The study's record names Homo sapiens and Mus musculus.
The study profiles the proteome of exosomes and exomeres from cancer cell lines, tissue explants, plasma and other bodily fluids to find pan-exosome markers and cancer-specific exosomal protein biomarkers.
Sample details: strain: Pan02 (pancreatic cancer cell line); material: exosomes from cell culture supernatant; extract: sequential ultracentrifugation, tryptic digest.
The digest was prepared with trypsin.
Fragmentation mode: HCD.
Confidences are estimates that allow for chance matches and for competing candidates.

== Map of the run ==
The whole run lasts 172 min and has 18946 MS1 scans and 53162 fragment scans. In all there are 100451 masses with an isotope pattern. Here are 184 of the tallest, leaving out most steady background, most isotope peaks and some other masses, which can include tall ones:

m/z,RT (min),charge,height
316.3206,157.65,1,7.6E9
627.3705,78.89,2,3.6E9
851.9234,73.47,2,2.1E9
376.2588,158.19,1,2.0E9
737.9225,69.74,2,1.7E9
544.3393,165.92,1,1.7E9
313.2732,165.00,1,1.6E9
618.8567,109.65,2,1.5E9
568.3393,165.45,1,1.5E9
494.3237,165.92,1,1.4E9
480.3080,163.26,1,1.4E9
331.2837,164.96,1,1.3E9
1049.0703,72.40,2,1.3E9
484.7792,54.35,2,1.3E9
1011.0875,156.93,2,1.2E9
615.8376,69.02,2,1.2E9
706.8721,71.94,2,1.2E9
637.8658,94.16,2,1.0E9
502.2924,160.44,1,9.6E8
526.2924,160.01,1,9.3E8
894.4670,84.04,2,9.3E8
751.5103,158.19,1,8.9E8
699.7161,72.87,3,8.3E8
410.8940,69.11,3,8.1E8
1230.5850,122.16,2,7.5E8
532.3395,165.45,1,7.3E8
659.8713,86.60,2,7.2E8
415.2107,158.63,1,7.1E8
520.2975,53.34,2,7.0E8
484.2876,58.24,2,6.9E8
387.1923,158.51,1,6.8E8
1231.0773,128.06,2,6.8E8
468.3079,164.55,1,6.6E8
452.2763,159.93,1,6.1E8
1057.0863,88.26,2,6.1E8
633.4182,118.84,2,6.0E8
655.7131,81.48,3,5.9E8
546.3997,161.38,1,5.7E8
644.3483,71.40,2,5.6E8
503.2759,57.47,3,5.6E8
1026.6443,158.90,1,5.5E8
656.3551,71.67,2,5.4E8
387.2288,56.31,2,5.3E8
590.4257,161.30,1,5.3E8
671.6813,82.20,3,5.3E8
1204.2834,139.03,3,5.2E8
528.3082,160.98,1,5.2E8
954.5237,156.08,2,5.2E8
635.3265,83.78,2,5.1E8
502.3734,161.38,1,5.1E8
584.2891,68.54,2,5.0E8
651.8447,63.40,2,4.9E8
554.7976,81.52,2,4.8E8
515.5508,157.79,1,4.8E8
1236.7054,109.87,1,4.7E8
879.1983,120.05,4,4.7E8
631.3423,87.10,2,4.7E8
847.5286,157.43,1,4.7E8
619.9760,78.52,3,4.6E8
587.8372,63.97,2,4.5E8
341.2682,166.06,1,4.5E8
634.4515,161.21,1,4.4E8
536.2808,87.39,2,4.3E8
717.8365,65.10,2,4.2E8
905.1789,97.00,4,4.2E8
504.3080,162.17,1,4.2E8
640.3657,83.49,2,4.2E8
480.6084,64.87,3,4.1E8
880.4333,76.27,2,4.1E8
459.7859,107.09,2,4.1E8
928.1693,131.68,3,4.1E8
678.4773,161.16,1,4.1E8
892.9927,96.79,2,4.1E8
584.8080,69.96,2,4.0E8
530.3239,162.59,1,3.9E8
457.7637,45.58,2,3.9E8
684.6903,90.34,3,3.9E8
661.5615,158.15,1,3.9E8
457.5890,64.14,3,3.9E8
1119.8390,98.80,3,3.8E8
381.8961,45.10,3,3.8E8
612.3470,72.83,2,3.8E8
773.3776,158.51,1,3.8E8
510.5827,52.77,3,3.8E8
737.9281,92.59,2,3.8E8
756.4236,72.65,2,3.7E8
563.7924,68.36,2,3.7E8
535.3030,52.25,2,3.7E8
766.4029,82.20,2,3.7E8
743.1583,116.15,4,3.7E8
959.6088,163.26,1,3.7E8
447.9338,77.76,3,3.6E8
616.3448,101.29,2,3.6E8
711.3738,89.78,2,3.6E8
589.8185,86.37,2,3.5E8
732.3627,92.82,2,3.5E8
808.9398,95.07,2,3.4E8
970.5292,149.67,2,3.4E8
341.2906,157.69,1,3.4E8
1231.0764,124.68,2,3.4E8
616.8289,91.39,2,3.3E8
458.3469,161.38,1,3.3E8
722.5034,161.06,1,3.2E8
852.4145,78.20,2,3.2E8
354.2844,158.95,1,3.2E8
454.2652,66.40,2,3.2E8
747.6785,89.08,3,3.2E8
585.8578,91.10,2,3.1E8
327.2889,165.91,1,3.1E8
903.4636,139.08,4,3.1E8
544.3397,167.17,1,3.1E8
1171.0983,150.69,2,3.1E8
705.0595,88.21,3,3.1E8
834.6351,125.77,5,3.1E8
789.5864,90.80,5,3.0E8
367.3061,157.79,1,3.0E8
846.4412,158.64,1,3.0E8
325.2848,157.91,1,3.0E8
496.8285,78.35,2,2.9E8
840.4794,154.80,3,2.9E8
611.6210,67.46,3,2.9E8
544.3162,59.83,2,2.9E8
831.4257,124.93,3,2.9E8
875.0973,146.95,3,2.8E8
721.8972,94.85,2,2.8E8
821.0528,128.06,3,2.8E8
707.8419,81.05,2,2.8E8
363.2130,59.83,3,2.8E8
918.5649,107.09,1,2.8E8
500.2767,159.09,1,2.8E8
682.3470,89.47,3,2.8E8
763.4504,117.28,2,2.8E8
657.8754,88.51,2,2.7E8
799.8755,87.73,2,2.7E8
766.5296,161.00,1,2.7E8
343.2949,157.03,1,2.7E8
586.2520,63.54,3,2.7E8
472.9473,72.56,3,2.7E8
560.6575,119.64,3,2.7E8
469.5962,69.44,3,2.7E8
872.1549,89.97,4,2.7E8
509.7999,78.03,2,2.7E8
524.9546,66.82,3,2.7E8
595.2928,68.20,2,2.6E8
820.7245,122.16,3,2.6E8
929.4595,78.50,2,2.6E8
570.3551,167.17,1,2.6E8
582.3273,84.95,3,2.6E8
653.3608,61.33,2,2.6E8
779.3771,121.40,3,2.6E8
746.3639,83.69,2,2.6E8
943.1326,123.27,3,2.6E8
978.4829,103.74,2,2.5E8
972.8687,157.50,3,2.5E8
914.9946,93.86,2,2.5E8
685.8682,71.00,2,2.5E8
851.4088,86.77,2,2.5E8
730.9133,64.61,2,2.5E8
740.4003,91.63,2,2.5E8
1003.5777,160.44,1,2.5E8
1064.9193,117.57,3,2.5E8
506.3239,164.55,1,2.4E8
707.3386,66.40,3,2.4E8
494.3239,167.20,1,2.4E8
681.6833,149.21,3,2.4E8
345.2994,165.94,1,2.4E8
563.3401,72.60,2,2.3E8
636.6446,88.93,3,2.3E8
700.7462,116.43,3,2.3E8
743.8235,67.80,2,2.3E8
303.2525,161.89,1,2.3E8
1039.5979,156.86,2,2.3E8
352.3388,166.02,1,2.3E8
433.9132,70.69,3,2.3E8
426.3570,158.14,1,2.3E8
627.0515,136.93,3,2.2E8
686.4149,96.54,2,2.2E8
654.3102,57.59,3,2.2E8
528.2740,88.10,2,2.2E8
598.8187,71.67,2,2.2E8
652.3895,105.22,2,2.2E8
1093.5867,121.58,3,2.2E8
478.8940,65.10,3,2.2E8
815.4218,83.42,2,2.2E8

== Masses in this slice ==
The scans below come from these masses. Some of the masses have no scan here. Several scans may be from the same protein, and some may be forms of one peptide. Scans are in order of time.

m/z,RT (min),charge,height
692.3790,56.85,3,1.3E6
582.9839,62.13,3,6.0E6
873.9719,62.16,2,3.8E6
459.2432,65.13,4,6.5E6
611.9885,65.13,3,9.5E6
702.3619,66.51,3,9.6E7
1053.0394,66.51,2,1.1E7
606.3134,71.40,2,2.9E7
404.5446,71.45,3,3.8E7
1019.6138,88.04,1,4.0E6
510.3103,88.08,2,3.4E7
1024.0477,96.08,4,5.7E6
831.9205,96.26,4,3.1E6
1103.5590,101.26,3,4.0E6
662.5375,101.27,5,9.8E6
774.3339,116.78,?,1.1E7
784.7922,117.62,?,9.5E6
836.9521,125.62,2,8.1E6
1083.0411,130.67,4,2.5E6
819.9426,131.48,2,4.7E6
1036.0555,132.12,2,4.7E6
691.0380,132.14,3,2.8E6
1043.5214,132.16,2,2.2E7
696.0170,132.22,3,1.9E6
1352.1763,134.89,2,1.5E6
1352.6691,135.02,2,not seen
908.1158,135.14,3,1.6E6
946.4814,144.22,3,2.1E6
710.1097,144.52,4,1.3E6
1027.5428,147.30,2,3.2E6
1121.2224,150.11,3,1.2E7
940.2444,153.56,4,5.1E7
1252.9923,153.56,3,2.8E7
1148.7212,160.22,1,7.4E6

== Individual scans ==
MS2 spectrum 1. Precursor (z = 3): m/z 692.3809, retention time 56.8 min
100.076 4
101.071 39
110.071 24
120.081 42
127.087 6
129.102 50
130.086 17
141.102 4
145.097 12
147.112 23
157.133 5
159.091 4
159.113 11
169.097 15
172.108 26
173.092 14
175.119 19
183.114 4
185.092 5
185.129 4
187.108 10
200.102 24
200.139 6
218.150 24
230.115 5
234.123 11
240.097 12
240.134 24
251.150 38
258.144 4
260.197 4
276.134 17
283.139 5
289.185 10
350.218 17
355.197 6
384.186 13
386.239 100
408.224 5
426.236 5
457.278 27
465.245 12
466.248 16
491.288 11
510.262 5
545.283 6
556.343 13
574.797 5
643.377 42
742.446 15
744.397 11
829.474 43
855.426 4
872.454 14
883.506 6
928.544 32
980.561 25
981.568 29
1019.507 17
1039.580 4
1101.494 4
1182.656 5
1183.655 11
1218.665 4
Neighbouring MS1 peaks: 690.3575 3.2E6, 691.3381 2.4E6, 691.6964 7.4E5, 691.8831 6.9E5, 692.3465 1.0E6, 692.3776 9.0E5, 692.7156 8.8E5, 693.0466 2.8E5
Peak assignments: y1 +K (147.112); y2 +A (218.150); y3 +A (289.185); y3++ (145.097); y4 +P (386.239); y5 +A (457.278); y6 +V (556.343); y7 +S (643.377); y8 +V (742.446); y9 +S (829.474); y10 +V (928.544); b2 +AT (173.092); b3 +G (230.115); b7 (744.397); b8 +Q (872.454); b9++ +F (510.262); y1-H2O (129.102); y1-NH3 (130.086); y2-H2O (200.139); y11-NH3 (1039.580); b8-NH3 (855.426); int. AP-CO (141.102); int. VS-CO (159.113); int. AP (169.097); int. VS (187.108); int. APA (240.134); int. SVA (258.144); int. QF (276.134); int. SVAP (355.197); immonium Q (101.071); immonium F (120.081)
Sequence: ATGRKTEQFQVSVSVAPAAK (0.99)

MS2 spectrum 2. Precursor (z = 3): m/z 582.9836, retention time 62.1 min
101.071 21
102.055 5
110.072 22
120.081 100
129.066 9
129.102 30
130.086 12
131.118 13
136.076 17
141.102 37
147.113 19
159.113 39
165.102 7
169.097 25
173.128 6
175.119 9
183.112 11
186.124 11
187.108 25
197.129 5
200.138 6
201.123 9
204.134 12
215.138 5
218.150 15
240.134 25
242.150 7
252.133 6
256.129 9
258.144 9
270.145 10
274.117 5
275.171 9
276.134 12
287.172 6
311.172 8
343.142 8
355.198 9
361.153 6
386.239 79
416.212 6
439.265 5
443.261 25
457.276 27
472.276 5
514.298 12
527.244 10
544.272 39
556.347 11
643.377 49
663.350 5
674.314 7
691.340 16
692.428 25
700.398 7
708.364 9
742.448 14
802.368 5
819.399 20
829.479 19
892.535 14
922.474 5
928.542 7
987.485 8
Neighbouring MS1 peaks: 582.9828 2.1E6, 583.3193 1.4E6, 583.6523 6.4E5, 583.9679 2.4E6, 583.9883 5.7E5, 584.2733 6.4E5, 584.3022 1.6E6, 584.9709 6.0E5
Relative to scan 1, the neutral mass is about 328.19 Da lighter. The peaks in common include that scan's y2, y4, y5, y6, y7, y8, y9 and y10. Shifted by that mass: that scan's b7 to 416.212 (b3 here), b8 to 544.272 (b4 here).
Peak assignments: y1 +K (147.113); y2 +A (218.150); y4 +PA (386.239); y5 +A (457.276); y6 +V (556.347); y7 +S (643.377); y8 +V (742.448); y9 +S (829.479); y10 +V (928.542); b1 +(cam)-K (186.124); b2 +T (287.172); b3 +E (416.212); b4 +Q (544.272); b5 +F (691.340); b6 +Q (819.399); y1-H2O (129.102); y1-NH3 (130.086); y2-H2O (200.138); y2-NH3 (201.123); b2-NH3 (270.145); b4-NH3 (527.244); b5-NH3 (674.314); b6-NH3 (802.368); b8-H2O (987.485); a5 (663.350); int. AP-CO (141.102); int. VS-CO (159.113); int. AP (169.097); int. VS (187.108); int. APA (240.134); int. SVA (258.144); int. QF (276.134); int. APAA (311.172); int. SVAP (355.198); immonium Q (101.071); immonium E (102.055); immonium F (120.081)
Sequence: (cam)-KTEQFQVSVSVAPAAK (0.85)

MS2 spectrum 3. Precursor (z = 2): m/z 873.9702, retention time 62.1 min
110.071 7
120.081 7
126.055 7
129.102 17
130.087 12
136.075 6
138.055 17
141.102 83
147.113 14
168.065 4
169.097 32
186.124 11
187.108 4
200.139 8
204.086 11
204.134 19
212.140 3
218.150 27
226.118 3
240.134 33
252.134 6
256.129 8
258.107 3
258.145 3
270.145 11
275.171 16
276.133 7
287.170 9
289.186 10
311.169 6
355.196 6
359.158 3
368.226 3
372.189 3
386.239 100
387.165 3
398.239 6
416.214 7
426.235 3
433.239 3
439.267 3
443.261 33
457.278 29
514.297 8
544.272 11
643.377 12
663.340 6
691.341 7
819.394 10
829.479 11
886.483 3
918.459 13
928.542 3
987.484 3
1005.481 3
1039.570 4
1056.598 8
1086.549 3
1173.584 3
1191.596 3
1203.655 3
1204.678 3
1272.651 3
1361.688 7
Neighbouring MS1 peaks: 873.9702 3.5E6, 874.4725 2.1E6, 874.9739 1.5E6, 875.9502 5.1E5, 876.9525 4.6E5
The same neutral mass as scan 2, at another charge and at about the same time. Shared peaks include scan 2's b6, y1, y2, y4, y5, y7, y9 and y10.
Peak assignments: y1 +K (147.113); y2 +A (218.150); y3 +A (289.186); y4 +P (386.239); y5 +A (457.278); y7 +SV (643.377); y9 +SV (829.479); y10 +V (928.542); y11 +Q (1056.598); y12 +F (1203.655); b1 +(cam)-K (186.124); b2 +T (287.170); b3 +E (416.214); b4 +Q (544.272); b5 +F (691.341); b6 +Q (819.394); b7 +V (918.459); b8 +S (1005.481); b10 +VS (1191.596); b12 +VA (1361.688); y1-H2O (129.102); y1-NH3 (130.087); y2-H2O (200.139); y4-H2O (368.226); y11-NH3 (1039.570); b2-NH3 (270.145); b8-H2O (987.484); b9-H2O (1086.549); b10-H2O (1173.584); b11-H2O (1272.651); a5 (663.340); int. AP-CO (141.102); int. AP (169.097); int. VS (187.108); int. APA (240.134); int. EQ (258.107); int. SVA (258.145); int. QF (276.133); int. APAA (311.169); int. SVAP (355.196); int. TEQ (359.158); immonium F (120.081)
Sequence: (cam)-KTEQFQVSVSVAPAAK (0.55) or K(cam)TEQFQVSVSVAPAAK (0.30)
The site of the modification is ambiguous.

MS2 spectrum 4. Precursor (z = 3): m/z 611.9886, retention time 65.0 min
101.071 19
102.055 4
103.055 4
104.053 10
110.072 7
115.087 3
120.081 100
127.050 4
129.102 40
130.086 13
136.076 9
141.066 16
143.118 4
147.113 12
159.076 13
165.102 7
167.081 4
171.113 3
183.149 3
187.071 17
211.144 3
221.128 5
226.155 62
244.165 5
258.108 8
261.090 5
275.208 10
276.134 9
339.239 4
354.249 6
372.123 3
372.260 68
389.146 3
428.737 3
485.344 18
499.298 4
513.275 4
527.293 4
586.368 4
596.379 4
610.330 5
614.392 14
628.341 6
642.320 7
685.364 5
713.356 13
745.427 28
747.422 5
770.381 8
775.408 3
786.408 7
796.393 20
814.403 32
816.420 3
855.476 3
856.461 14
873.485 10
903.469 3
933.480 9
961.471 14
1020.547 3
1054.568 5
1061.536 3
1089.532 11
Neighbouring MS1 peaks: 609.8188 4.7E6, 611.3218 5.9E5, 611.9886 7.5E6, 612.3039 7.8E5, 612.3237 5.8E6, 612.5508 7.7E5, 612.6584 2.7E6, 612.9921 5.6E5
Peak assignments: y1 +K (147.113); y2 +K (275.208); y3 +P (372.260); y4 +L (485.344); y5 +E (614.392); y6 +M (745.427); y7 +Q (873.485); y8 +F (1020.547); b2 +AD (187.071); b3 +A (258.108); b5 +VR (513.275); b6 +E (642.320); b7 +A (713.356); b8 +T (814.403); b9 +F (961.471); b10 +Q (1089.532); y1-H2O (129.102); y1-NH3 (130.086); y3-H2O (354.249); y5-H2O (596.379); y7-H2O (855.476); y7-NH3 (856.461); y7-NH3++ (428.737); b8-H2O (796.393); a2 (159.076); a7 (685.364); a8 (786.408); a9 (933.480); a10 (1061.536); int. AV-CO (143.118); int. AV (171.113); int. LP-CO (183.149); int. LP (211.144); int. PK (226.155); int. ME (261.090); int. FQ (276.134); int. LPK (339.239); int. QME (389.146); immonium Q (101.071); immonium E (102.055); immonium M (104.053); immonium F (120.081)
Sequence: ADAVREATFQMELPKK (0.99)

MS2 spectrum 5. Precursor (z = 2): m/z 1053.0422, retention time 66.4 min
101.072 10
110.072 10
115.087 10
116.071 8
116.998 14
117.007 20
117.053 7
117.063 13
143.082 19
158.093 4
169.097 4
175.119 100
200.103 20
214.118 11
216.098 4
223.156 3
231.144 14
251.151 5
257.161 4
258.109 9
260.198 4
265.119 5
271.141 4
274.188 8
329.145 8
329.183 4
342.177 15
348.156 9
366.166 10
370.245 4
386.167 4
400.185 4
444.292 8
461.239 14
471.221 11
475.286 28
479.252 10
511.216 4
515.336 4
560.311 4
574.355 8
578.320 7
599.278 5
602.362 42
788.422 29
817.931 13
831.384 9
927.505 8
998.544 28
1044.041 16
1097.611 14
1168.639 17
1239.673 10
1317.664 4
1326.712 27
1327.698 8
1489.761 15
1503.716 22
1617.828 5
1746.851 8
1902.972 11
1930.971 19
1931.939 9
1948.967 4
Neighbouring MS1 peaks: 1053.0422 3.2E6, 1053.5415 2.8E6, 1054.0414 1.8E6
Peak assignments: y1 +R (175.119); y2 +V (274.188); y4 +GL (444.292); y5 +A (515.336); y6 +S (602.362); y8 +GE (788.422); y16++ (817.931); b2 +AA (143.082); b3 +A (214.118); b4 +Q (342.177); b5 +E (471.221); b6 +Q (599.278); b13 (1317.664); b15 +GE (1503.716); b20 (1930.971); y1-NH3 (158.093); y2-NH3 (257.161); y3-NH3 (370.245); y9-NH3 (927.505); y10-NH3 (998.544); y11-NH3 (1097.611); y12-NH3 (1168.639); y13-NH3 (1239.673); y14-NH3 (1326.712); y15-NH3 (1489.761); y16-NH3 (1617.828); a2 (115.087); a20 (1902.972); parent-H2O++ (1044.041); int. AQ (200.103); int. SAG (216.098); int. QE (258.109); int. AAQ (271.141); int. AQE (329.145); int. SAAV (329.183); int. QEQ (386.167); int. AAQE (400.185); immonium Q (101.072)
Sequence: AAAQEQYSAAVARGESAGLVR (0.99)

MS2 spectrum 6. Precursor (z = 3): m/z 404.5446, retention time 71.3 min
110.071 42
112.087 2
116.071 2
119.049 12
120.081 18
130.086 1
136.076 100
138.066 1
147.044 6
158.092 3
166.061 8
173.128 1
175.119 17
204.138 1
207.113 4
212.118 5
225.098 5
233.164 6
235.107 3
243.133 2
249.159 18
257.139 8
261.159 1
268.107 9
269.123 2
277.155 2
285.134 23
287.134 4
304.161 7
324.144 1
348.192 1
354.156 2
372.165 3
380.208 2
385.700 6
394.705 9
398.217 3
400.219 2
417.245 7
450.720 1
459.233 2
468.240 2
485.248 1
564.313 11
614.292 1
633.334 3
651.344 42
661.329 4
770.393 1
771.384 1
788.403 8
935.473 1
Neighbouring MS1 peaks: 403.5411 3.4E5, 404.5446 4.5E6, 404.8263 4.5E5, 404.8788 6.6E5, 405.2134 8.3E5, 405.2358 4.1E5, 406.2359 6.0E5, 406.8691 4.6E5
Peak assignments: y1 +R (175.119); y2 +E (304.161); y3 +I (417.245); y4 +F (564.313); y5 +S (651.344); y6 +H (788.403); y6++ (394.705); y7 +F (935.473); y7++ (468.240); b2 +YI (277.155); y1-NH3 (158.092); y2-NH3 (287.134); y3-NH3 (400.219); y5-H2O (633.334); y6-H2O (770.393); y6-NH3 (771.384); y6-H2O++ (385.700); y7-H2O++ (459.233); a2 (249.159); int. SF-CO (207.113); int. HS (225.098); int. IF-CO (233.164); int. SF (235.107); int. IE (243.133); int. FH-CO (257.139); int. IF (261.159); int. FH (285.134); int. SFI (348.192); int. FHS-H2O (354.156); int. FHS (372.165); int. IFH (398.217); int. IFHS (485.248); immonium H (110.071); immonium R-NH3 (112.087); immonium F (120.081); immonium Y (136.076)
Sequence: YIFHSFIER (0.99)

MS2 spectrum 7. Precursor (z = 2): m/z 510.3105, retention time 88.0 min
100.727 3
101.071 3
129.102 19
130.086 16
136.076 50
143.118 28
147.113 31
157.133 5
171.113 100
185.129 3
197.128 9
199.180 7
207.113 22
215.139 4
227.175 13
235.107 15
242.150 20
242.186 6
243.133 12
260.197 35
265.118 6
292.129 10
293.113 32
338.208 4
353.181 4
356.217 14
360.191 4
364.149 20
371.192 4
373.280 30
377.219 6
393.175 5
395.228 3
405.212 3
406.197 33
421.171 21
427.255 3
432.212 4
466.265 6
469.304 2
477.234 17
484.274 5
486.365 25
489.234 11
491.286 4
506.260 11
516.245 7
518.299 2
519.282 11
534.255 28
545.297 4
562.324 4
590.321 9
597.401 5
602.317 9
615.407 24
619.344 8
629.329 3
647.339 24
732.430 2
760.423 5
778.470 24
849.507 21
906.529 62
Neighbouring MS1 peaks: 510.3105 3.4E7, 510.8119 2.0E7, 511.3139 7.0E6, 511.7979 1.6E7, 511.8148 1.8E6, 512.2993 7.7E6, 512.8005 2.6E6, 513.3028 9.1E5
Peak assignments: y1 +K (147.113); y2 +L (260.197); y3 +L (373.280); y4 +L (486.365); y5 +E (615.407); y6 +Y (778.470); y7 +A (849.507); y8 +G (906.529); b2 +LG (171.113); b3 +A (242.150); b4 +Y (405.212); b5 +E (534.255); b6 +L (647.339); b7 +L (760.423); y1-H2O (129.102); y1-NH3 (130.086); y2-H2O (242.186); y5-H2O (597.401); b5-H2O (516.245); b6-H2O (629.329); a2 (143.118); a4 (377.219); a5 (506.260); a6 (619.344); a7 (732.430); int. LL-CO (199.180); int. AY-CO (207.113); int. EL-CO (215.139); int. LL (227.175); int. AY (235.107); int. EL (243.133); int. YE-CO (265.118); int. GAY (292.129); int. YE (293.113); int. ELL-H2O (338.208); int. ELL (356.217); int. AYE (364.149); int. YEL (406.197); int. GAYE (421.171); int. ELLL (469.304); int. AYEL (477.234); int. YELL (519.282); immonium Y (136.076)
Sequence: LGAYELLLK (0.99)

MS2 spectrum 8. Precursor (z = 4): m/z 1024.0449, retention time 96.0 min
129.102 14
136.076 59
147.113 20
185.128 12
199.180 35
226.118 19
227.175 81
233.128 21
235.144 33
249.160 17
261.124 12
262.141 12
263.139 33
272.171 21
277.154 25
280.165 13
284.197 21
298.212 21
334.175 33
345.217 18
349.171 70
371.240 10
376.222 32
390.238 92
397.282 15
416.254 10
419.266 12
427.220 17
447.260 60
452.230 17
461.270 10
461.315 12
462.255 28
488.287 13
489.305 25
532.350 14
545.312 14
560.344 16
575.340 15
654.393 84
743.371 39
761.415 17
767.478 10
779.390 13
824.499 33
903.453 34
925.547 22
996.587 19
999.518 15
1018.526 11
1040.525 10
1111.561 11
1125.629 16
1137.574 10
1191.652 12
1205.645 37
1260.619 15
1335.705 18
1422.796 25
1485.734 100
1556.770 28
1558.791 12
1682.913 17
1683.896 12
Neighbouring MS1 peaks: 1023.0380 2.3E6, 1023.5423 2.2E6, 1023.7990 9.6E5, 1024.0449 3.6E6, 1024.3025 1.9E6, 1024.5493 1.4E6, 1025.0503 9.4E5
Peak assignments: y2 +PR (272.171); y3 +V (371.240); y6 +PSV (654.393); y7 +L (767.478); y8 +G (824.499); y9 +T (925.547); y10 +A (996.587); y11 +E (1125.629); y14 +PSL (1422.796); y16 +PY (1682.913); b9 (903.453); b9++ (452.230); b10+++ +P (334.175); b24++ (1205.645); b26++ +PY (1335.705); b20-H2O++ (1018.526); int. GAP (226.118); int. PSLE (427.220); immonium Y (136.076)
Sequence: GQRHPQAGAPPPPRVPEPSPATALPYPSLEATGLPSVVPR via the M+1 peak (0.90)

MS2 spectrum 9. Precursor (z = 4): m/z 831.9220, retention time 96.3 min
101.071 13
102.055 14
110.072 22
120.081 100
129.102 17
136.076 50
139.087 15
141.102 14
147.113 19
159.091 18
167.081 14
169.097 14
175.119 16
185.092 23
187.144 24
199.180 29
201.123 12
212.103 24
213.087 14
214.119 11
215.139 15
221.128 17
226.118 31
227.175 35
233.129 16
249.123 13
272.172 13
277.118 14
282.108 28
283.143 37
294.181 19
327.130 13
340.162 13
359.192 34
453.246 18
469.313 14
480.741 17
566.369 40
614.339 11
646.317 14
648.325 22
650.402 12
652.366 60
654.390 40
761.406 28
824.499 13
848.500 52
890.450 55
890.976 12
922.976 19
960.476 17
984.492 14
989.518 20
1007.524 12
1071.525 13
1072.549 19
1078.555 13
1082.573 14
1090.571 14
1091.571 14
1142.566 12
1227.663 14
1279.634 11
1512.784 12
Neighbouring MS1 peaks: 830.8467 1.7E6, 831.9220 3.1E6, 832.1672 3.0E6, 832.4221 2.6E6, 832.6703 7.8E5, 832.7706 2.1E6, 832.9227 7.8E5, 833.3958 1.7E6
Peak assignments: y1 +R (175.119); y3++ +M(ox)T (212.103); y8 (984.492); y9 +S (1071.525); y10 +A (1142.566); y11 +H (1279.634); y16++ (922.976); b5 (648.325); b6 +I (761.406); b7 +E (890.450); b8 +V (989.518); b9 +T (1090.571); y9-CH4SO (1007.524); y16-CH4SO++ (890.976); b9-H2O (1072.549); int. NPQ (340.162); int. PQVQ (453.246); immonium Q (101.071); immonium E (102.055); immonium H (110.072); immonium F (120.081); immonium W (159.091); b9 M+1 (1091.571)
Sequence: ARFSWIEVTFENPQVQIHASPEHVVM(ox)TR (0.90)

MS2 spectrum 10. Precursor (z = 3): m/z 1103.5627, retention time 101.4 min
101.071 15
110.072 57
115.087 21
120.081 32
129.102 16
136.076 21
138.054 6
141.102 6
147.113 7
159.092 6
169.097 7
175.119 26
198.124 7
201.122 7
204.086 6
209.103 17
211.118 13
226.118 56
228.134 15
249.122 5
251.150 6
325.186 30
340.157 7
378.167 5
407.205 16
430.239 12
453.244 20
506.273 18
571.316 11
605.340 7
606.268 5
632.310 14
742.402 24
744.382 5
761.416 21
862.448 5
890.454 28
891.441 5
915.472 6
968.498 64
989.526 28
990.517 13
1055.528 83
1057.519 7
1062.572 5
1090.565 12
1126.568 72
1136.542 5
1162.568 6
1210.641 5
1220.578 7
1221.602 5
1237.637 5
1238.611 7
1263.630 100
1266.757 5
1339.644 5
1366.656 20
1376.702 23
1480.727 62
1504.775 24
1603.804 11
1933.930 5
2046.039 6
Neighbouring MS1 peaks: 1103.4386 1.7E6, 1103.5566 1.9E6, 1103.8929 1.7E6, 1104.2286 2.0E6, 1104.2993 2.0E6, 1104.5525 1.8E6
Compared with scan 9, this peptide measures about 15.99 Da lighter. The peaks in common include scan 9's b6, b7, b8, b9 and y1. Moved by the same mass: scan 9's y8 to 968.498, y9 to 1055.528, y10 to 1126.568, y11 to 1263.630.
Peak assignments: y1 +R (175.119); y3 +MT (407.205); y4 +V (506.273); y5 +V (605.340); y6 +H (742.402); y8 +PE (968.498); y9 +S (1055.528); y10 +A (1126.568); y11 +H (1263.630); y11++ (632.310); y12 +I (1376.702); y13 +Q (1504.775); b6 (761.416); b7 +E (890.454); b8 +V (989.526); b9 +T (1090.565); b10 +F (1237.637); b11 +E (1366.656); b12 +N (1480.727); b17 (2046.039); b2-NH3 (211.118); b6-NH3 (744.382); b20-NH3++ (1162.568); a9 (1062.572); int. PQ-CO (198.124); int. VT (201.122); int. HA (209.103); int. PQ (226.118); int. QV (228.134); int. TF (249.122); int. IH (251.150); int. PQV (325.186); int. TFE (378.167); int. PQVQ (453.244); immonium Q (101.071); immonium H (110.072); immonium F (120.081); immonium W (159.092)
Sequence: ARFSWIEVTFENPQVQIHASPEHVVMTR (0.99)

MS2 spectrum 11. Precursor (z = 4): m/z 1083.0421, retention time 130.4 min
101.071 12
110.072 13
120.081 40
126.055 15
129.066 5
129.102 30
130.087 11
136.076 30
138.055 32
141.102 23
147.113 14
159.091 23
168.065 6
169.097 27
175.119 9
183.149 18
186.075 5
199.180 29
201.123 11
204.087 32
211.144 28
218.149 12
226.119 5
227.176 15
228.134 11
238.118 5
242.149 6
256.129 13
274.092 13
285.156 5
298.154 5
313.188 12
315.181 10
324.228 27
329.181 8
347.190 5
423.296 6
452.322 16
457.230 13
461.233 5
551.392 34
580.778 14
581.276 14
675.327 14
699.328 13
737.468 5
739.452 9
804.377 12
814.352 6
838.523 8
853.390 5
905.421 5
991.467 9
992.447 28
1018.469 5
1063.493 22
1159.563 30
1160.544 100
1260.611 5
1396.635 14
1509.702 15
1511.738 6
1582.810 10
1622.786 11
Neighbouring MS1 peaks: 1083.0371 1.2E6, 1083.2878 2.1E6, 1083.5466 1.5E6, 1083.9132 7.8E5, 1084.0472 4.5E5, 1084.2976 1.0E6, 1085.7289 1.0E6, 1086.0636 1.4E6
Peak assignments: y1 +K (147.113); y2 +A (218.149); y3 +E (347.190); y4 +N (461.233); y6 +N(deam)V (675.327); y7 +E (804.377); y8 +T (905.421); y9 +S (992.447); y10 +A (1063.493); y11 +P (1160.544); y11++ (580.778); y15 (1582.810); b2 +IL (227.176); b4 +DD (457.230); b12 (1396.635); b13 +L (1509.702); b14 +I (1622.786); y1-H2O (129.102); y1-NH3 (130.087); y2-NH3 (201.123); y3-H2O (329.181); a2 (199.180); int. PA-CO (141.102); int. PA (169.097); int. PL-CO (183.149); int. PL (211.144); int. PAS-H2O (238.118); int. PAS (256.129); int. WK (315.181); int. PLL (324.228); int. PLLV (423.296); int. KPLL (452.322); immonium Q (101.071); immonium H (110.072); immonium F (120.081); immonium W (159.091); y11++ M+1 (581.276)
Sequence: ILDDLSPHDQFDLISFSSEATTWKPLLVPASTEN(deam)VNEAK (0.80) or ILDDLSPHDQFDLISFSSEATTWKPLLVPASTENVN(deam)EAK (0.05)
The site of the modification is ambiguous.

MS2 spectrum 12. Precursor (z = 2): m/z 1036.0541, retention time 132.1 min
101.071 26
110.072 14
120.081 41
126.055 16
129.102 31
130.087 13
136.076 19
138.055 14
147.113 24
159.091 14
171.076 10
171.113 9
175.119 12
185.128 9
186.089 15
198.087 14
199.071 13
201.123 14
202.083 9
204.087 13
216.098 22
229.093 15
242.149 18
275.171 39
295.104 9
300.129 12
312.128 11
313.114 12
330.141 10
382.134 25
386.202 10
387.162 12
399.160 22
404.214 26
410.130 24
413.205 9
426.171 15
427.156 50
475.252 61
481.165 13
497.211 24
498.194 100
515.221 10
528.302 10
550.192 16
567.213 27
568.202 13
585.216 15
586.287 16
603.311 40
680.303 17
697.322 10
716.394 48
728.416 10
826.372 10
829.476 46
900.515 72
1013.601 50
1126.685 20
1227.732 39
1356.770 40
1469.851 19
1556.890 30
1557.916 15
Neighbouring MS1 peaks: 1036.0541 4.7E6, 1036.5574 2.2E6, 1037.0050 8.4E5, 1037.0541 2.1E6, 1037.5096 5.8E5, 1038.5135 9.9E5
Peak assignments: y1 +K (147.113); y3 +GA (275.171); y4 +E (404.214); y5 +A (475.252); y6 +Q (603.311); y7 +L (716.394); y8 +L (829.476); y9 +A (900.515); y10 +L (1013.601); y11 +L (1126.685); y12 +T (1227.732); y13 +E (1356.770); y14 +L (1469.851); y15 +S (1556.890); b2 +QS (216.098); b3 +N (330.141); b5 +NA (515.221); y1-H2O (129.102); y1-NH3 (130.087); y2-NH3 (201.123); y4-H2O (386.202); y6-NH3 (586.287); b2-H2O (198.087); b2-NH3 (199.071); b3-H2O (312.128); b3-NH3 (313.114); b4-H2O (426.171); b4-NH3 (427.156); b5-H2O (497.211); b5-NH3 (498.194); b7-H2O (697.322); b8-H2O (826.372); a1 (101.071); int. LA (185.128); int. NA (186.089); int. SN (202.083); int. NN (229.093); int. LQ (242.149); int. NNA (300.129); int. SNNA (387.162)
Sequence: QSNNASLETLLALLQAEGAK (0.99)

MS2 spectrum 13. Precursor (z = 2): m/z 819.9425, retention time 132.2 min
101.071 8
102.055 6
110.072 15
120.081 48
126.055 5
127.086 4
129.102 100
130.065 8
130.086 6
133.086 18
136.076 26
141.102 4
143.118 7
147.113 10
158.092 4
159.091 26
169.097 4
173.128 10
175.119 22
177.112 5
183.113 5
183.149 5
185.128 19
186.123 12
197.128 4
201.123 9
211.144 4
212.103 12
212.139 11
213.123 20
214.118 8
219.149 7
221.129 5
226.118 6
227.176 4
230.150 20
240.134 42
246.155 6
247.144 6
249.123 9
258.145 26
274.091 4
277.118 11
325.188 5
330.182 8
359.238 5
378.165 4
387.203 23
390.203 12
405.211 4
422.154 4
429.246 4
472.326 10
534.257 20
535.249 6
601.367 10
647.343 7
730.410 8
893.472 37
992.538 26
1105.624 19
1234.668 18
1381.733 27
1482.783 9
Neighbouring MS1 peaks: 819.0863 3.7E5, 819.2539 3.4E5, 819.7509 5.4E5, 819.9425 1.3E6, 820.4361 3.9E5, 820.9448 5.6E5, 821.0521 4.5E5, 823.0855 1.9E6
Peak assignments: y1 +R (175.119); y2 +A (246.155); y3 +L (359.238); y4 +L (472.326); y5 +E (601.367); y6 +E (730.410); y7 +Y (893.472); y8 +V (992.538); y9 +L (1105.624); y10 +E (1234.668); y11 +F (1381.733); y12 +T (1482.783); b2 +(cam)-VT (258.145); b3 +F (405.211); b4 +E (534.257); b5 +L (647.343); y1-NH3 (158.092); b2-H2O (240.134); b3-H2O (387.203); a1 (129.102); a2 (230.150); int. LA (185.128); int. TF-CO (221.129); int. LL (227.176); int. TF (249.123); int. FE (277.118); int. TFE (378.165); int. FEL (390.203); int. YEE (422.154); immonium E (102.055); immonium F (120.081); immonium Y (136.076)
Sequence: (cam)-VTFELVYEELLAR (0.85)

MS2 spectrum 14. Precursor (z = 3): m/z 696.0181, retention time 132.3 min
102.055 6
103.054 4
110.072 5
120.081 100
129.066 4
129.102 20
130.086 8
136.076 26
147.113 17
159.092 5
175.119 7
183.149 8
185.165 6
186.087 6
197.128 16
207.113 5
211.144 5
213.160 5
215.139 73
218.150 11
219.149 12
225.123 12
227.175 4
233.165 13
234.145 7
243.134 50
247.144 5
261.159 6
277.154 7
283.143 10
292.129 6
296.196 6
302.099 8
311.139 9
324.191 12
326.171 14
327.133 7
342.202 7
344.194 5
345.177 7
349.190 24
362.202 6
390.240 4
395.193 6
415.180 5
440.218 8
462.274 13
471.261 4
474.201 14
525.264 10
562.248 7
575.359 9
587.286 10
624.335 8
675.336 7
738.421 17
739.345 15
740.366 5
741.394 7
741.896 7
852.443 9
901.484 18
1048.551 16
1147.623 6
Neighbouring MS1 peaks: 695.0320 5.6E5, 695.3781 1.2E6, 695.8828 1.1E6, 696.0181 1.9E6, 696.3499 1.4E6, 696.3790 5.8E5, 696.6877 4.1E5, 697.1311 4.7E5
Peak assignments: y1 +K (147.113); y2 +S (234.145); y3 +Q (362.202); y4 +Y (525.264); y5 +V (624.335); y7 +ID (852.443); b2 +FL (261.159); b5 +DGE (562.248); b6 +L (675.336); y1-H2O (129.102); y1-NH3 (130.086); y3-H2O (344.194); y3-NH3 (345.177); a2 (233.165); int. DGE (302.099); int. PLD (326.171); int. LDGE (415.180); immonium E (102.055); immonium F (120.081); immonium Y (136.076)
Sequence: FLDGELPLDSFIDVYQSK (0.99)
Likely also present: ELVFYYLIMAK/2 at m/z 695.38, with y2 (218.150); b2 (243.134); b3 (342.202); y3 (349.190); y4 (462.274); y5 (575.359); y6 (738.421); y7 (901.484); y8 (1048.551); y9 (1147.623)

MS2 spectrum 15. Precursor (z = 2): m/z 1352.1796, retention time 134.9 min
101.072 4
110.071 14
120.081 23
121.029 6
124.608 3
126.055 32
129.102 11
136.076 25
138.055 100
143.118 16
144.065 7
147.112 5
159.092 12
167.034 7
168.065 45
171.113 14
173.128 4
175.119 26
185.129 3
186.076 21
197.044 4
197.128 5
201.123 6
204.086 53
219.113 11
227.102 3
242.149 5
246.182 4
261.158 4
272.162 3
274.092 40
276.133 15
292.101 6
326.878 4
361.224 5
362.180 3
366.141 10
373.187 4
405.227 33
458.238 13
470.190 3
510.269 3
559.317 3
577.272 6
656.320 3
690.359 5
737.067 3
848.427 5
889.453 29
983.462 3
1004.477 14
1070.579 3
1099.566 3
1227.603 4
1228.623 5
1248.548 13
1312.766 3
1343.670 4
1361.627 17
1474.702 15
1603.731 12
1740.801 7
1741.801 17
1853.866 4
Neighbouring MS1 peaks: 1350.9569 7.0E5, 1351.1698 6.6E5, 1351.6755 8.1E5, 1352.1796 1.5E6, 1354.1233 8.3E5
Peak assignments: y1 +R (175.119); y3 +MV (405.227); y5 +GD (577.272); y6 +L (690.359); y8 +AQ (889.453); y9 +D (1004.477); y11 +ED (1248.548); y12 +L (1361.627); y13 +L (1474.702); y14 +E (1603.731); y15 +H (1740.801); y16 +L (1853.866); b2 +FA (219.113); b3 +G (276.133); b8 (848.427); b11 +LHE (1227.603); b5-H2O (458.238); int. AGL (242.149); int. LMQ (373.187); immonium Q (101.072); immonium H (110.071); immonium F (120.081); y15 M+1 (1741.801)
Sequence: FAGLSLMQLHELLEDDAQLGDMVR via the M+2 peak (0.99)

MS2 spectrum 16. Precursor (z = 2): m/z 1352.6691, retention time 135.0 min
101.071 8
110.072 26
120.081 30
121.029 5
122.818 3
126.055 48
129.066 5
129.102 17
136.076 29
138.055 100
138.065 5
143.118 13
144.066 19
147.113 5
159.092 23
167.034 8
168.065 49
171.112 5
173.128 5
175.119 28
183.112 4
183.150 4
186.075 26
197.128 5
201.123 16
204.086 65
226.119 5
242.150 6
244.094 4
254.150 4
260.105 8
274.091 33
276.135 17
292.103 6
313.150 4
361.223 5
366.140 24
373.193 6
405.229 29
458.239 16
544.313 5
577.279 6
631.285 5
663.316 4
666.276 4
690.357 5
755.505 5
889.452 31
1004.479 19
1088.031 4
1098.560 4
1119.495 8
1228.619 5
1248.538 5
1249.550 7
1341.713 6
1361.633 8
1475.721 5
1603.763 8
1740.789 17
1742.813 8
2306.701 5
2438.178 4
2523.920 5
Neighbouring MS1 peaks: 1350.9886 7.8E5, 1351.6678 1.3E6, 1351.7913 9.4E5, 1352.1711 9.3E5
Peak assignments: y1 +R (175.119); y3 +MV (405.229); y5 +GD (577.279); y6 +L (690.357); y8 +AQ (889.452); y9 +D (1004.479); y10 +D (1119.495); y11 +E (1248.538); y12 +L (1361.633); y14 +EL (1603.763); y15 +H (1740.789); b3 +FAG (276.135); b10 (1098.560); b5-H2O (458.239); int. AGL (242.150); immonium Q (101.071); immonium H (110.072); immonium F (120.081); y11 M+1 (1249.550)
Sequence: FAGLSLMQLHELLEDDAQLGDMVR via the M+3 peak (0.98)

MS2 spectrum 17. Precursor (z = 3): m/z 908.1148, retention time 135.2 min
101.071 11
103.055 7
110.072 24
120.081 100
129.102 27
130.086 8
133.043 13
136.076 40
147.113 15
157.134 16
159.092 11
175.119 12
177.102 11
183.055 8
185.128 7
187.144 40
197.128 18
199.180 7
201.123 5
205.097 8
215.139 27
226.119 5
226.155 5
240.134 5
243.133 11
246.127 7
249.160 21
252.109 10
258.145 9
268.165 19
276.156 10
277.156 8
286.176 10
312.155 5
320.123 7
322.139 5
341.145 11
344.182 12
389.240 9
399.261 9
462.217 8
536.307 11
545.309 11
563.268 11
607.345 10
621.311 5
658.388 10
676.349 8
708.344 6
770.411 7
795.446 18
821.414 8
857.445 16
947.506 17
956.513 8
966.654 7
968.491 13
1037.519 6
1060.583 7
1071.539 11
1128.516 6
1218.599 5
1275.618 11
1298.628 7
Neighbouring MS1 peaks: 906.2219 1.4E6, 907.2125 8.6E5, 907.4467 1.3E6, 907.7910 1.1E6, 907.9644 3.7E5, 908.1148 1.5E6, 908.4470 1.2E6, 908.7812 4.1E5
Peak assignments: y1 +K (147.113); y2 +E (276.156); y3 +L (389.240); y4 +F (536.307); y5 +A (607.345); y6 +Y (770.411); y7 +S (857.445); y8 +V (956.513); y9 +D (1071.539); y10 +F (1218.599); y11 +G (1275.618); b2 +AI (185.128); b6 (621.311); b7 +S (708.344); b8 +L (821.414); b9 +F (968.491); b10 +C(cam) (1128.516); b12 +LG (1298.628); y1-H2O (129.102); y1-NH3 (130.086); y2-H2O (258.145); a2 (157.134); int. GF-CO (177.102); int. SL (201.123); int. GF (205.097); int. LE-CO (215.139); int. LE (243.133); int. GFD (320.123); int. SYA (322.139); immonium Q (101.071); immonium H (110.072); immonium F (120.081); immonium C(cam) (133.043); immonium Y (136.076)
Sequence: AINGQHSLFC(cam)LGFGFDVSYAFLEK via the M+2 peak (0.99)

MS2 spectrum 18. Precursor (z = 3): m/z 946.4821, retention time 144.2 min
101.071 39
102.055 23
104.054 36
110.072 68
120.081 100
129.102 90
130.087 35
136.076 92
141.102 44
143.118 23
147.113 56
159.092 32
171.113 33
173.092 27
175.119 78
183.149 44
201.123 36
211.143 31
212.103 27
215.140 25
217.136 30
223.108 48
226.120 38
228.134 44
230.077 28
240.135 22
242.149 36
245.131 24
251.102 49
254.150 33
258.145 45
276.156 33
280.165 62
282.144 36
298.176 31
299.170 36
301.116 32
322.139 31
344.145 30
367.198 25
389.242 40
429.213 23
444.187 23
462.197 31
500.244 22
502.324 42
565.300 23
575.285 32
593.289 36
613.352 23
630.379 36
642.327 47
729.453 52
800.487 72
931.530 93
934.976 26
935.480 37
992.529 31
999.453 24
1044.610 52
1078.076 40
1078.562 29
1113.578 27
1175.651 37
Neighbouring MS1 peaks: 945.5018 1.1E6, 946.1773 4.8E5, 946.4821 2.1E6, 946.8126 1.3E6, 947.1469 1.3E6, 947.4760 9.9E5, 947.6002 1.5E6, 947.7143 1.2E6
Peak assignments: y1 +K (147.113); y2 +E (276.156); y3 +L (389.242); y4 +L (502.324); y5 +Q (630.379); y6 +V (729.453); y7 +A (800.487); y8 +M (931.530); y9 +L (1044.610); y10 +M (1175.651); b2 +SY (251.102); b3 +A (322.139); b6 +TGI (593.289); y1-H2O (129.102); y1-NH3 (130.087); y2-H2O (258.145); y5-NH3 (613.352); b5-H2O (462.197); b6-H2O (575.285); a2 (223.108); a6 (565.300); int. GIQ (299.170); int. NDA (301.116); immonium Q (101.071); immonium E (102.055); immonium M (104.054); immonium Y (136.076)
Sequence: SYATGIQAQGGTNINDAMLMAVQLLEK (0.90)

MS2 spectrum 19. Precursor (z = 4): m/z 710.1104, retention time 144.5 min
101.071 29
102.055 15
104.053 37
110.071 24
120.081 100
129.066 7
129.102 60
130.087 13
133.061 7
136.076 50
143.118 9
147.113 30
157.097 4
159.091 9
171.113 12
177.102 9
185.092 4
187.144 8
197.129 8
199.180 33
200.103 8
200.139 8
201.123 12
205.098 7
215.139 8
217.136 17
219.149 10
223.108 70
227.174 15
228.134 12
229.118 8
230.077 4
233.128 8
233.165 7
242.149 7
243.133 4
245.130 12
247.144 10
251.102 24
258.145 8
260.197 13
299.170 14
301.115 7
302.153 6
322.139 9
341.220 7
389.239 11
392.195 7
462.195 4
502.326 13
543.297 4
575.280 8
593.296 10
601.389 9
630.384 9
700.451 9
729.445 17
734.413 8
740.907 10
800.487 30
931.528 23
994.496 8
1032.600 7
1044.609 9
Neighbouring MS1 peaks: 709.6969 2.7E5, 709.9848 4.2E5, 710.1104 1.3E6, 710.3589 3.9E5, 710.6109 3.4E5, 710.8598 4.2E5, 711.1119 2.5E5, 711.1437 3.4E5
Same neutral mass as scan 18, in a different charge state and at about the same time. Recurring here: scan 18's y1, y3, y4, y5, y6, y7, y8 and y9.
Peak assignments: y1 +K (147.113); y3 +LE (389.239); y4 +L (502.326); y5 +Q (630.384); y6 +V (729.445); y7 +A (800.487); y8 +M (931.528); y9 +L (1044.609); b2 +SY (251.102); b3 +A (322.139); b6 +TGI (593.296); y1-H2O (129.102); y1-NH3 (130.087); y2-H2O (258.145); b5-H2O (462.195); b6-H2O (575.280); a2 (223.108); int. GIQ (299.170); int. NDA (301.115); int. MAV (302.153); int. VQL (341.220); immonium Q (101.071); immonium E (102.055); immonium M (104.053); immonium Y (136.076)
Sequence: SYATGIQAQGGTNINDAMLMAVQLLEK (0.90)

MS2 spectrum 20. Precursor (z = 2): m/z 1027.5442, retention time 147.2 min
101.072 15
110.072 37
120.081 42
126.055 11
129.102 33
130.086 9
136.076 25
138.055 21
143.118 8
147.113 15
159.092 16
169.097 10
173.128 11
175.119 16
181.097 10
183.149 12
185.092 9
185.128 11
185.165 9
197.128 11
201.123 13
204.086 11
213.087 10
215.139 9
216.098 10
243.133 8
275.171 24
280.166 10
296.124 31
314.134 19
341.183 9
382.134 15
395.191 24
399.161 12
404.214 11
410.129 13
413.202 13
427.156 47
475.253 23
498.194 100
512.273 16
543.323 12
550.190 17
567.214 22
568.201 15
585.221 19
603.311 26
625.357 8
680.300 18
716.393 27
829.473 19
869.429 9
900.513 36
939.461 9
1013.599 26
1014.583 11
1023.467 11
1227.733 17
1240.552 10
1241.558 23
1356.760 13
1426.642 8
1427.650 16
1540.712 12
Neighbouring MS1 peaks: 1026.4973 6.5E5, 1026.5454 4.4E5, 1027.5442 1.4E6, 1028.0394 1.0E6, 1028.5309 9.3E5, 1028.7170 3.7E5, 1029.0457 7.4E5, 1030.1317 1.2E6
Against scan 12, the neutral mass is about 17.02 Da lighter. Recurring here: scan 12's y5, y6, y7, y8, y9, y10, y12 and y13. Shifted by that mass: that scan's b5 to 498.194.
Peak assignments: y1 +K (147.113); y3 +GA (275.171); y4 +E (404.214); y5 +A (475.253); y6 +Q (603.311); y7 +L (716.393); y8 +L (829.473); y9 +A (900.513); y10 +L (1013.599); y12 +TL (1227.733); y13 +E (1356.760); b4 (427.156); b5 +A (498.194); b6 +S (585.221); y1-H2O (129.102); y1-NH3 (130.086); y2-NH3 (201.123); b4-NH3 (410.129); b6-H2O (567.214); b6-NH3 (568.201); b7-H2O (680.300); b10-H2O (1023.467); a4 (399.161); int. LA (185.128); int. TL-H2O (197.128); int. TL (215.139); int. LE (243.133); immonium Q (101.072)
Sequence: (pyro)-QSNNASLETLLALLQAEGAK (0.99)

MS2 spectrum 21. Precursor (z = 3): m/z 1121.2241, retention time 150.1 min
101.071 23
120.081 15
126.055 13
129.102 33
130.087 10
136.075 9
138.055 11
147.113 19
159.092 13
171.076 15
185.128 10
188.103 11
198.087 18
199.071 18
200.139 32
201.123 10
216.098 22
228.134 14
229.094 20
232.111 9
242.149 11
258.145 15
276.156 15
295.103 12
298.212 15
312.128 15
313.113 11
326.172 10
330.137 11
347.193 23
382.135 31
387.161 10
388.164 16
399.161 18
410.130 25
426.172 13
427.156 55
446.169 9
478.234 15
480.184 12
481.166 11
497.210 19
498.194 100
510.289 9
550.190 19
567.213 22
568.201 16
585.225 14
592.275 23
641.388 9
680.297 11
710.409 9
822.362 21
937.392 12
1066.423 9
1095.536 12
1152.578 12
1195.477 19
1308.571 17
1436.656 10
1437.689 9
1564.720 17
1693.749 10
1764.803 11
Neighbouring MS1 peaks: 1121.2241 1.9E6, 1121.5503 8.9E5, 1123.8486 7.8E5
Peak assignments: y1 +K (147.113); y2 +E (276.156); y3 +A (347.193); y4 +M (478.234); y5 +N (592.275); y7 +TE (822.362); y8 +D (937.392); y9 +E (1066.423); y10 +E (1195.477); y11 +I (1308.571); y12 +K (1436.656); y14 +GA (1564.720); y15 +E (1693.749); y16 +A (1764.803); y20++ (1095.536); b2 +QS (216.098); b3 +N (330.137); y1-H2O (129.102); y1-NH3 (130.087); y2-H2O (258.145); b2-H2O (198.087); b2-NH3 (199.071); b3-H2O (312.128); b3-NH3 (313.113); b4-H2O (426.172); b4-NH3 (427.156); b5-H2O (497.210); b5-NH3 (498.194); b6-NH3 (585.225); a1 (101.071); a2 (188.103); int. LA (185.128); int. AK (200.139); int. SL (201.123); int. NN (229.094); int. LQ (242.149); int. LLA (298.212); int. SNNA (387.161); int. ENMA (446.169)
Sequence: QSNNASLETLLALLQAEGAKIEEDTENMAEK via the M+1 peak (0.99)

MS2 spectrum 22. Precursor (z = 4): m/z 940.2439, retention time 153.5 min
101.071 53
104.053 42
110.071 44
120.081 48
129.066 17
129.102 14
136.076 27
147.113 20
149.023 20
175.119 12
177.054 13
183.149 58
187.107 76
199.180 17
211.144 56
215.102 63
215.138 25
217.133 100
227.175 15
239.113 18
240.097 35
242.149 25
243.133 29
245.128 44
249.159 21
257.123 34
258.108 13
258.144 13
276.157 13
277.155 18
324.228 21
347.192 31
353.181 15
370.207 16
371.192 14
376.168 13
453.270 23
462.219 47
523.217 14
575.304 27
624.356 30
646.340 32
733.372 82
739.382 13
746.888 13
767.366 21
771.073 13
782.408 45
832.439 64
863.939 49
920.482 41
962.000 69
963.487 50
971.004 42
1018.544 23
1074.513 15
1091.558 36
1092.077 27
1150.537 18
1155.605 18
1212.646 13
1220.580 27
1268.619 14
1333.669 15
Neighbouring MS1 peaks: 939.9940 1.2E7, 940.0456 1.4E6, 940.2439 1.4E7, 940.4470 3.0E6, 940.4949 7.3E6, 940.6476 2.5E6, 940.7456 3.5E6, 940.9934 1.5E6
Peak assignments: y1 +K (147.113); y2 +E (276.157); y3 +A (347.192); y4 +D (462.219); y5 +L (575.304); y6 +A (646.340); y7 +S (733.372); y8 +V (832.439); y9 +M (963.487); y11 +EQ (1220.580); y12 +L (1333.669); b2 +YI (277.155); b11++ (746.888); b12++ +A (782.408); b13++ +Y (863.939); b14++ +L (920.482); b15++ +T (971.004); b18++ +IQQ (1155.605); y1-H2O (129.102); y2-H2O (258.144); y10-NH3 (1074.513); b15-H2O++ (962.000); b16-H2O++ (1018.544); a2 (249.159); int. VS (187.107); int. LL-CO (199.180); int. LT (215.138); int. LL (227.175); int. EQ-H2O (240.097); int. IQ (242.149); int. IE (243.133); int. QQ (257.123); int. EQ (258.108); int. LEQ-H2O (353.181); int. IQQ (370.207); int. LEQ (371.192); immonium Q (101.071); immonium M (104.053); immonium H (110.071); immonium F (120.081); immonium Y (136.076)
Sequence: YIFHSFIERLWAYLTIQQLLEQMVSALDAEK via the M+2 peak (0.98)

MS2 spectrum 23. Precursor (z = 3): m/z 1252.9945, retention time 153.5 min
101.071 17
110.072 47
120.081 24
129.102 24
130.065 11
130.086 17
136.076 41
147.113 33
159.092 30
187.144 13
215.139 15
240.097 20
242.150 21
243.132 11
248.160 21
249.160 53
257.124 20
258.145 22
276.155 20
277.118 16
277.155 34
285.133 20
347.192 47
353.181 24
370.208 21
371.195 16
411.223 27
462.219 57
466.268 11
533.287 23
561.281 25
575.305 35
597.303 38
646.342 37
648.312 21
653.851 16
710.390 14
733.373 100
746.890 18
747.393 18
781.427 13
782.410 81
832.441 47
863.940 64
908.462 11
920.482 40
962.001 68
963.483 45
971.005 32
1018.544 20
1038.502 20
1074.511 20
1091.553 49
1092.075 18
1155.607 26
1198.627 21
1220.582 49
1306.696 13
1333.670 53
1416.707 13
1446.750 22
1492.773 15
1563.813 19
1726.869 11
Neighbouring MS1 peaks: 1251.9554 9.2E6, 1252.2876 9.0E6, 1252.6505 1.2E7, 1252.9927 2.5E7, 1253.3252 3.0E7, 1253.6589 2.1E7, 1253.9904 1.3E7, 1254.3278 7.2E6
Peak assignments: y1 +K (147.113); y2 +E (276.155); y3 +A (347.192); y4 +D (462.219); y5 +L (575.305); y6 +A (646.342); y7 +S (733.373); y8 +V (832.441); y9 +M (963.483); y11 +EQ (1220.582); y12 +L (1333.670); y13 +L (1446.750); b2 +YI (277.155); b4 +FH (561.281); b5 +S (648.312); b7 +FI (908.462); b9++ +ER (597.303); b10 +L (1306.696); b10++ (653.851); b11 +W (1492.773); b11++ (746.890); b12 +A (1563.813); b12++ (782.410); b13 +Y (1726.869); b13++ (863.940); b14++ +L (920.482); b15++ +T (971.005); b18++ +IQQ (1155.607); y1-H2O (129.102); y1-NH3 (130.086); y2-H2O (258.145); y10-NH3 (1074.511); b15-H2O++ (962.001); b16-H2O++ (1018.544); a2 (249.160); a4 (533.287); int. LT-CO (187.144); int. LT (215.139); int. IQ (242.150); int. IE (243.132); int. QQ (257.124); int. FH (285.133); int. LEQ-H2O (353.181); int. IQQ (370.208); int. LEQ (371.195); immonium Q (101.071); immonium H (110.072); immonium F (120.081); immonium Y (136.076); immonium W (159.092); b11++ M+1 (747.393)
Sequence: YIFHSFIERLWAYLTIQQLLEQMVSALDAEK via the M+1 peak (0.98)

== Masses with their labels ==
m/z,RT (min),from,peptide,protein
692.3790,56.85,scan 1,ATGRKTEQFQVSVSVAPAAK,"ITIH4 of Bos taurus, a contaminant"
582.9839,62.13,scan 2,(cam)-KTEQFQVSVSVAPAAK,"ITIH4 of Bos taurus, a contaminant"
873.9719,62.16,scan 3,(cam)-KTEQFQVSVSVAPAAK (site uncertain),"ITIH4 of Bos taurus, a contaminant"
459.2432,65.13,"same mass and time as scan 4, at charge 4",ADAVREATFQMELPKK,"ITIH4 of Bos taurus, a contaminant"
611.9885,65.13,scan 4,ADAVREATFQMELPKK,"ITIH4 of Bos taurus, a contaminant"
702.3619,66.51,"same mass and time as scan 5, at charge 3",AAAQEQYSAAVARGESAGLVR,"ITIH4 of Bos taurus, a contaminant"
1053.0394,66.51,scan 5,AAAQEQYSAAVARGESAGLVR,"ITIH4 of Bos taurus, a contaminant"
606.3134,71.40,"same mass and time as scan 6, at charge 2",YIFHSFIER,"ITIH4 of Bos taurus, a contaminant"
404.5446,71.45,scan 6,YIFHSFIER,"ITIH4 of Bos taurus, a contaminant"
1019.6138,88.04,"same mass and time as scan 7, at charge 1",LGAYELLLK,"ITIH4 of Bos taurus, a contaminant"
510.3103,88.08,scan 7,LGAYELLLK,"ITIH4 of Bos taurus, a contaminant"
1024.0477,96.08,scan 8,GQRHPQAGAPPPPRVPEPSPATALPYPSLEATGLPSVVPR via the M+1 peak,Vps37b
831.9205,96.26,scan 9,ARFSWIEVTFENPQVQIHASPEHVVM(ox)TR,"ITIH4 of Bos taurus, a contaminant"
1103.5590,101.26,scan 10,ARFSWIEVTFENPQVQIHASPEHVVMTR,"ITIH4 of Bos taurus, a contaminant"
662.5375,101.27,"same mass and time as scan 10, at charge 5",ARFSWIEVTFENPQVQIHASPEHVVMTR,"ITIH4 of Bos taurus, a contaminant"
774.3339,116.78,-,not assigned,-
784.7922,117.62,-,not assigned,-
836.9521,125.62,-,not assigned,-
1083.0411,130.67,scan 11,ILDDLSPHDQFDLISFSSEATTWKPLLVPASTEN(deam)VNEAK (site uncertain),"ITIH4 of Bos taurus, a contaminant"
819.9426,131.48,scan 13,(cam)-VTFELVYEELLAR,"ITIH4 of Bos taurus, a contaminant"
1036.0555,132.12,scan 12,QSNNASLETLLALLQAEGAK,Vps37b
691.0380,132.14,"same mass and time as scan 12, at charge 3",QSNNASLETLLALLQAEGAK,Vps37b
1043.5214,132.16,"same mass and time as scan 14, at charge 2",FLDGELPLDSFIDVYQSK,Vps37b
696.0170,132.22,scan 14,FLDGELPLDSFIDVYQSK,Vps37b
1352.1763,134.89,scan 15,FAGLSLMQLHELLEDDAQLGDMVR via the M+2 peak,Vps37b
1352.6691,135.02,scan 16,FAGLSLMQLHELLEDDAQLGDMVR via the M+3 peak,Vps37b
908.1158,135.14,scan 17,AINGQHSLFC(cam)LGFGFDVSYAFLEK via the M+2 peak,"ITIH4 of Bos taurus, a contaminant"
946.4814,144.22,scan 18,SYATGIQAQGGTNINDAMLMAVQLLEK,"ITIH4 of Bos taurus, a contaminant"
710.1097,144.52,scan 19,SYATGIQAQGGTNINDAMLMAVQLLEK,"ITIH4 of Bos taurus, a contaminant"
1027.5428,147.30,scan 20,(pyro)-QSNNASLETLLALLQAEGAK,Vps37b
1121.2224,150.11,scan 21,QSNNASLETLLALLQAEGAKIEEDTENMAEK via the M+1 peak,Vps37b
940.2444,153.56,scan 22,YIFHSFIERLWAYLTIQQLLEQMVSALDAEK via the M+2 peak,"ITIH4 of Bos taurus, a contaminant"
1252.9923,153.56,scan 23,YIFHSFIERLWAYLTIQQLLEQMVSALDAEK via the M+1 peak,"ITIH4 of Bos taurus, a contaminant"
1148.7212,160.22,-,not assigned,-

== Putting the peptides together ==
- Scans 1, 2, 3, 4, 5, 6, 7, 9, 10, 11, 13, 17, 18, 19, 22 and 23: 12 peptides of Inter-alpha-trypsin inhibitor heavy chain H4 (ITIH4, Q3T052, Bos taurus), a common contaminant. These scans cover residues 62-77, 100-153, 155-163, 301-366, 406-429, 539-569 and 764-791 of its 916 residues.
- Scans 8, 12, 14, 15, 16, 20 and 21: 5 peptides of Vacuolar protein sorting-associated protein 37B (Vps37b, Q8R0J7). These scans cover residues 10-33, 97-145 and 166-205 of its 285 residues.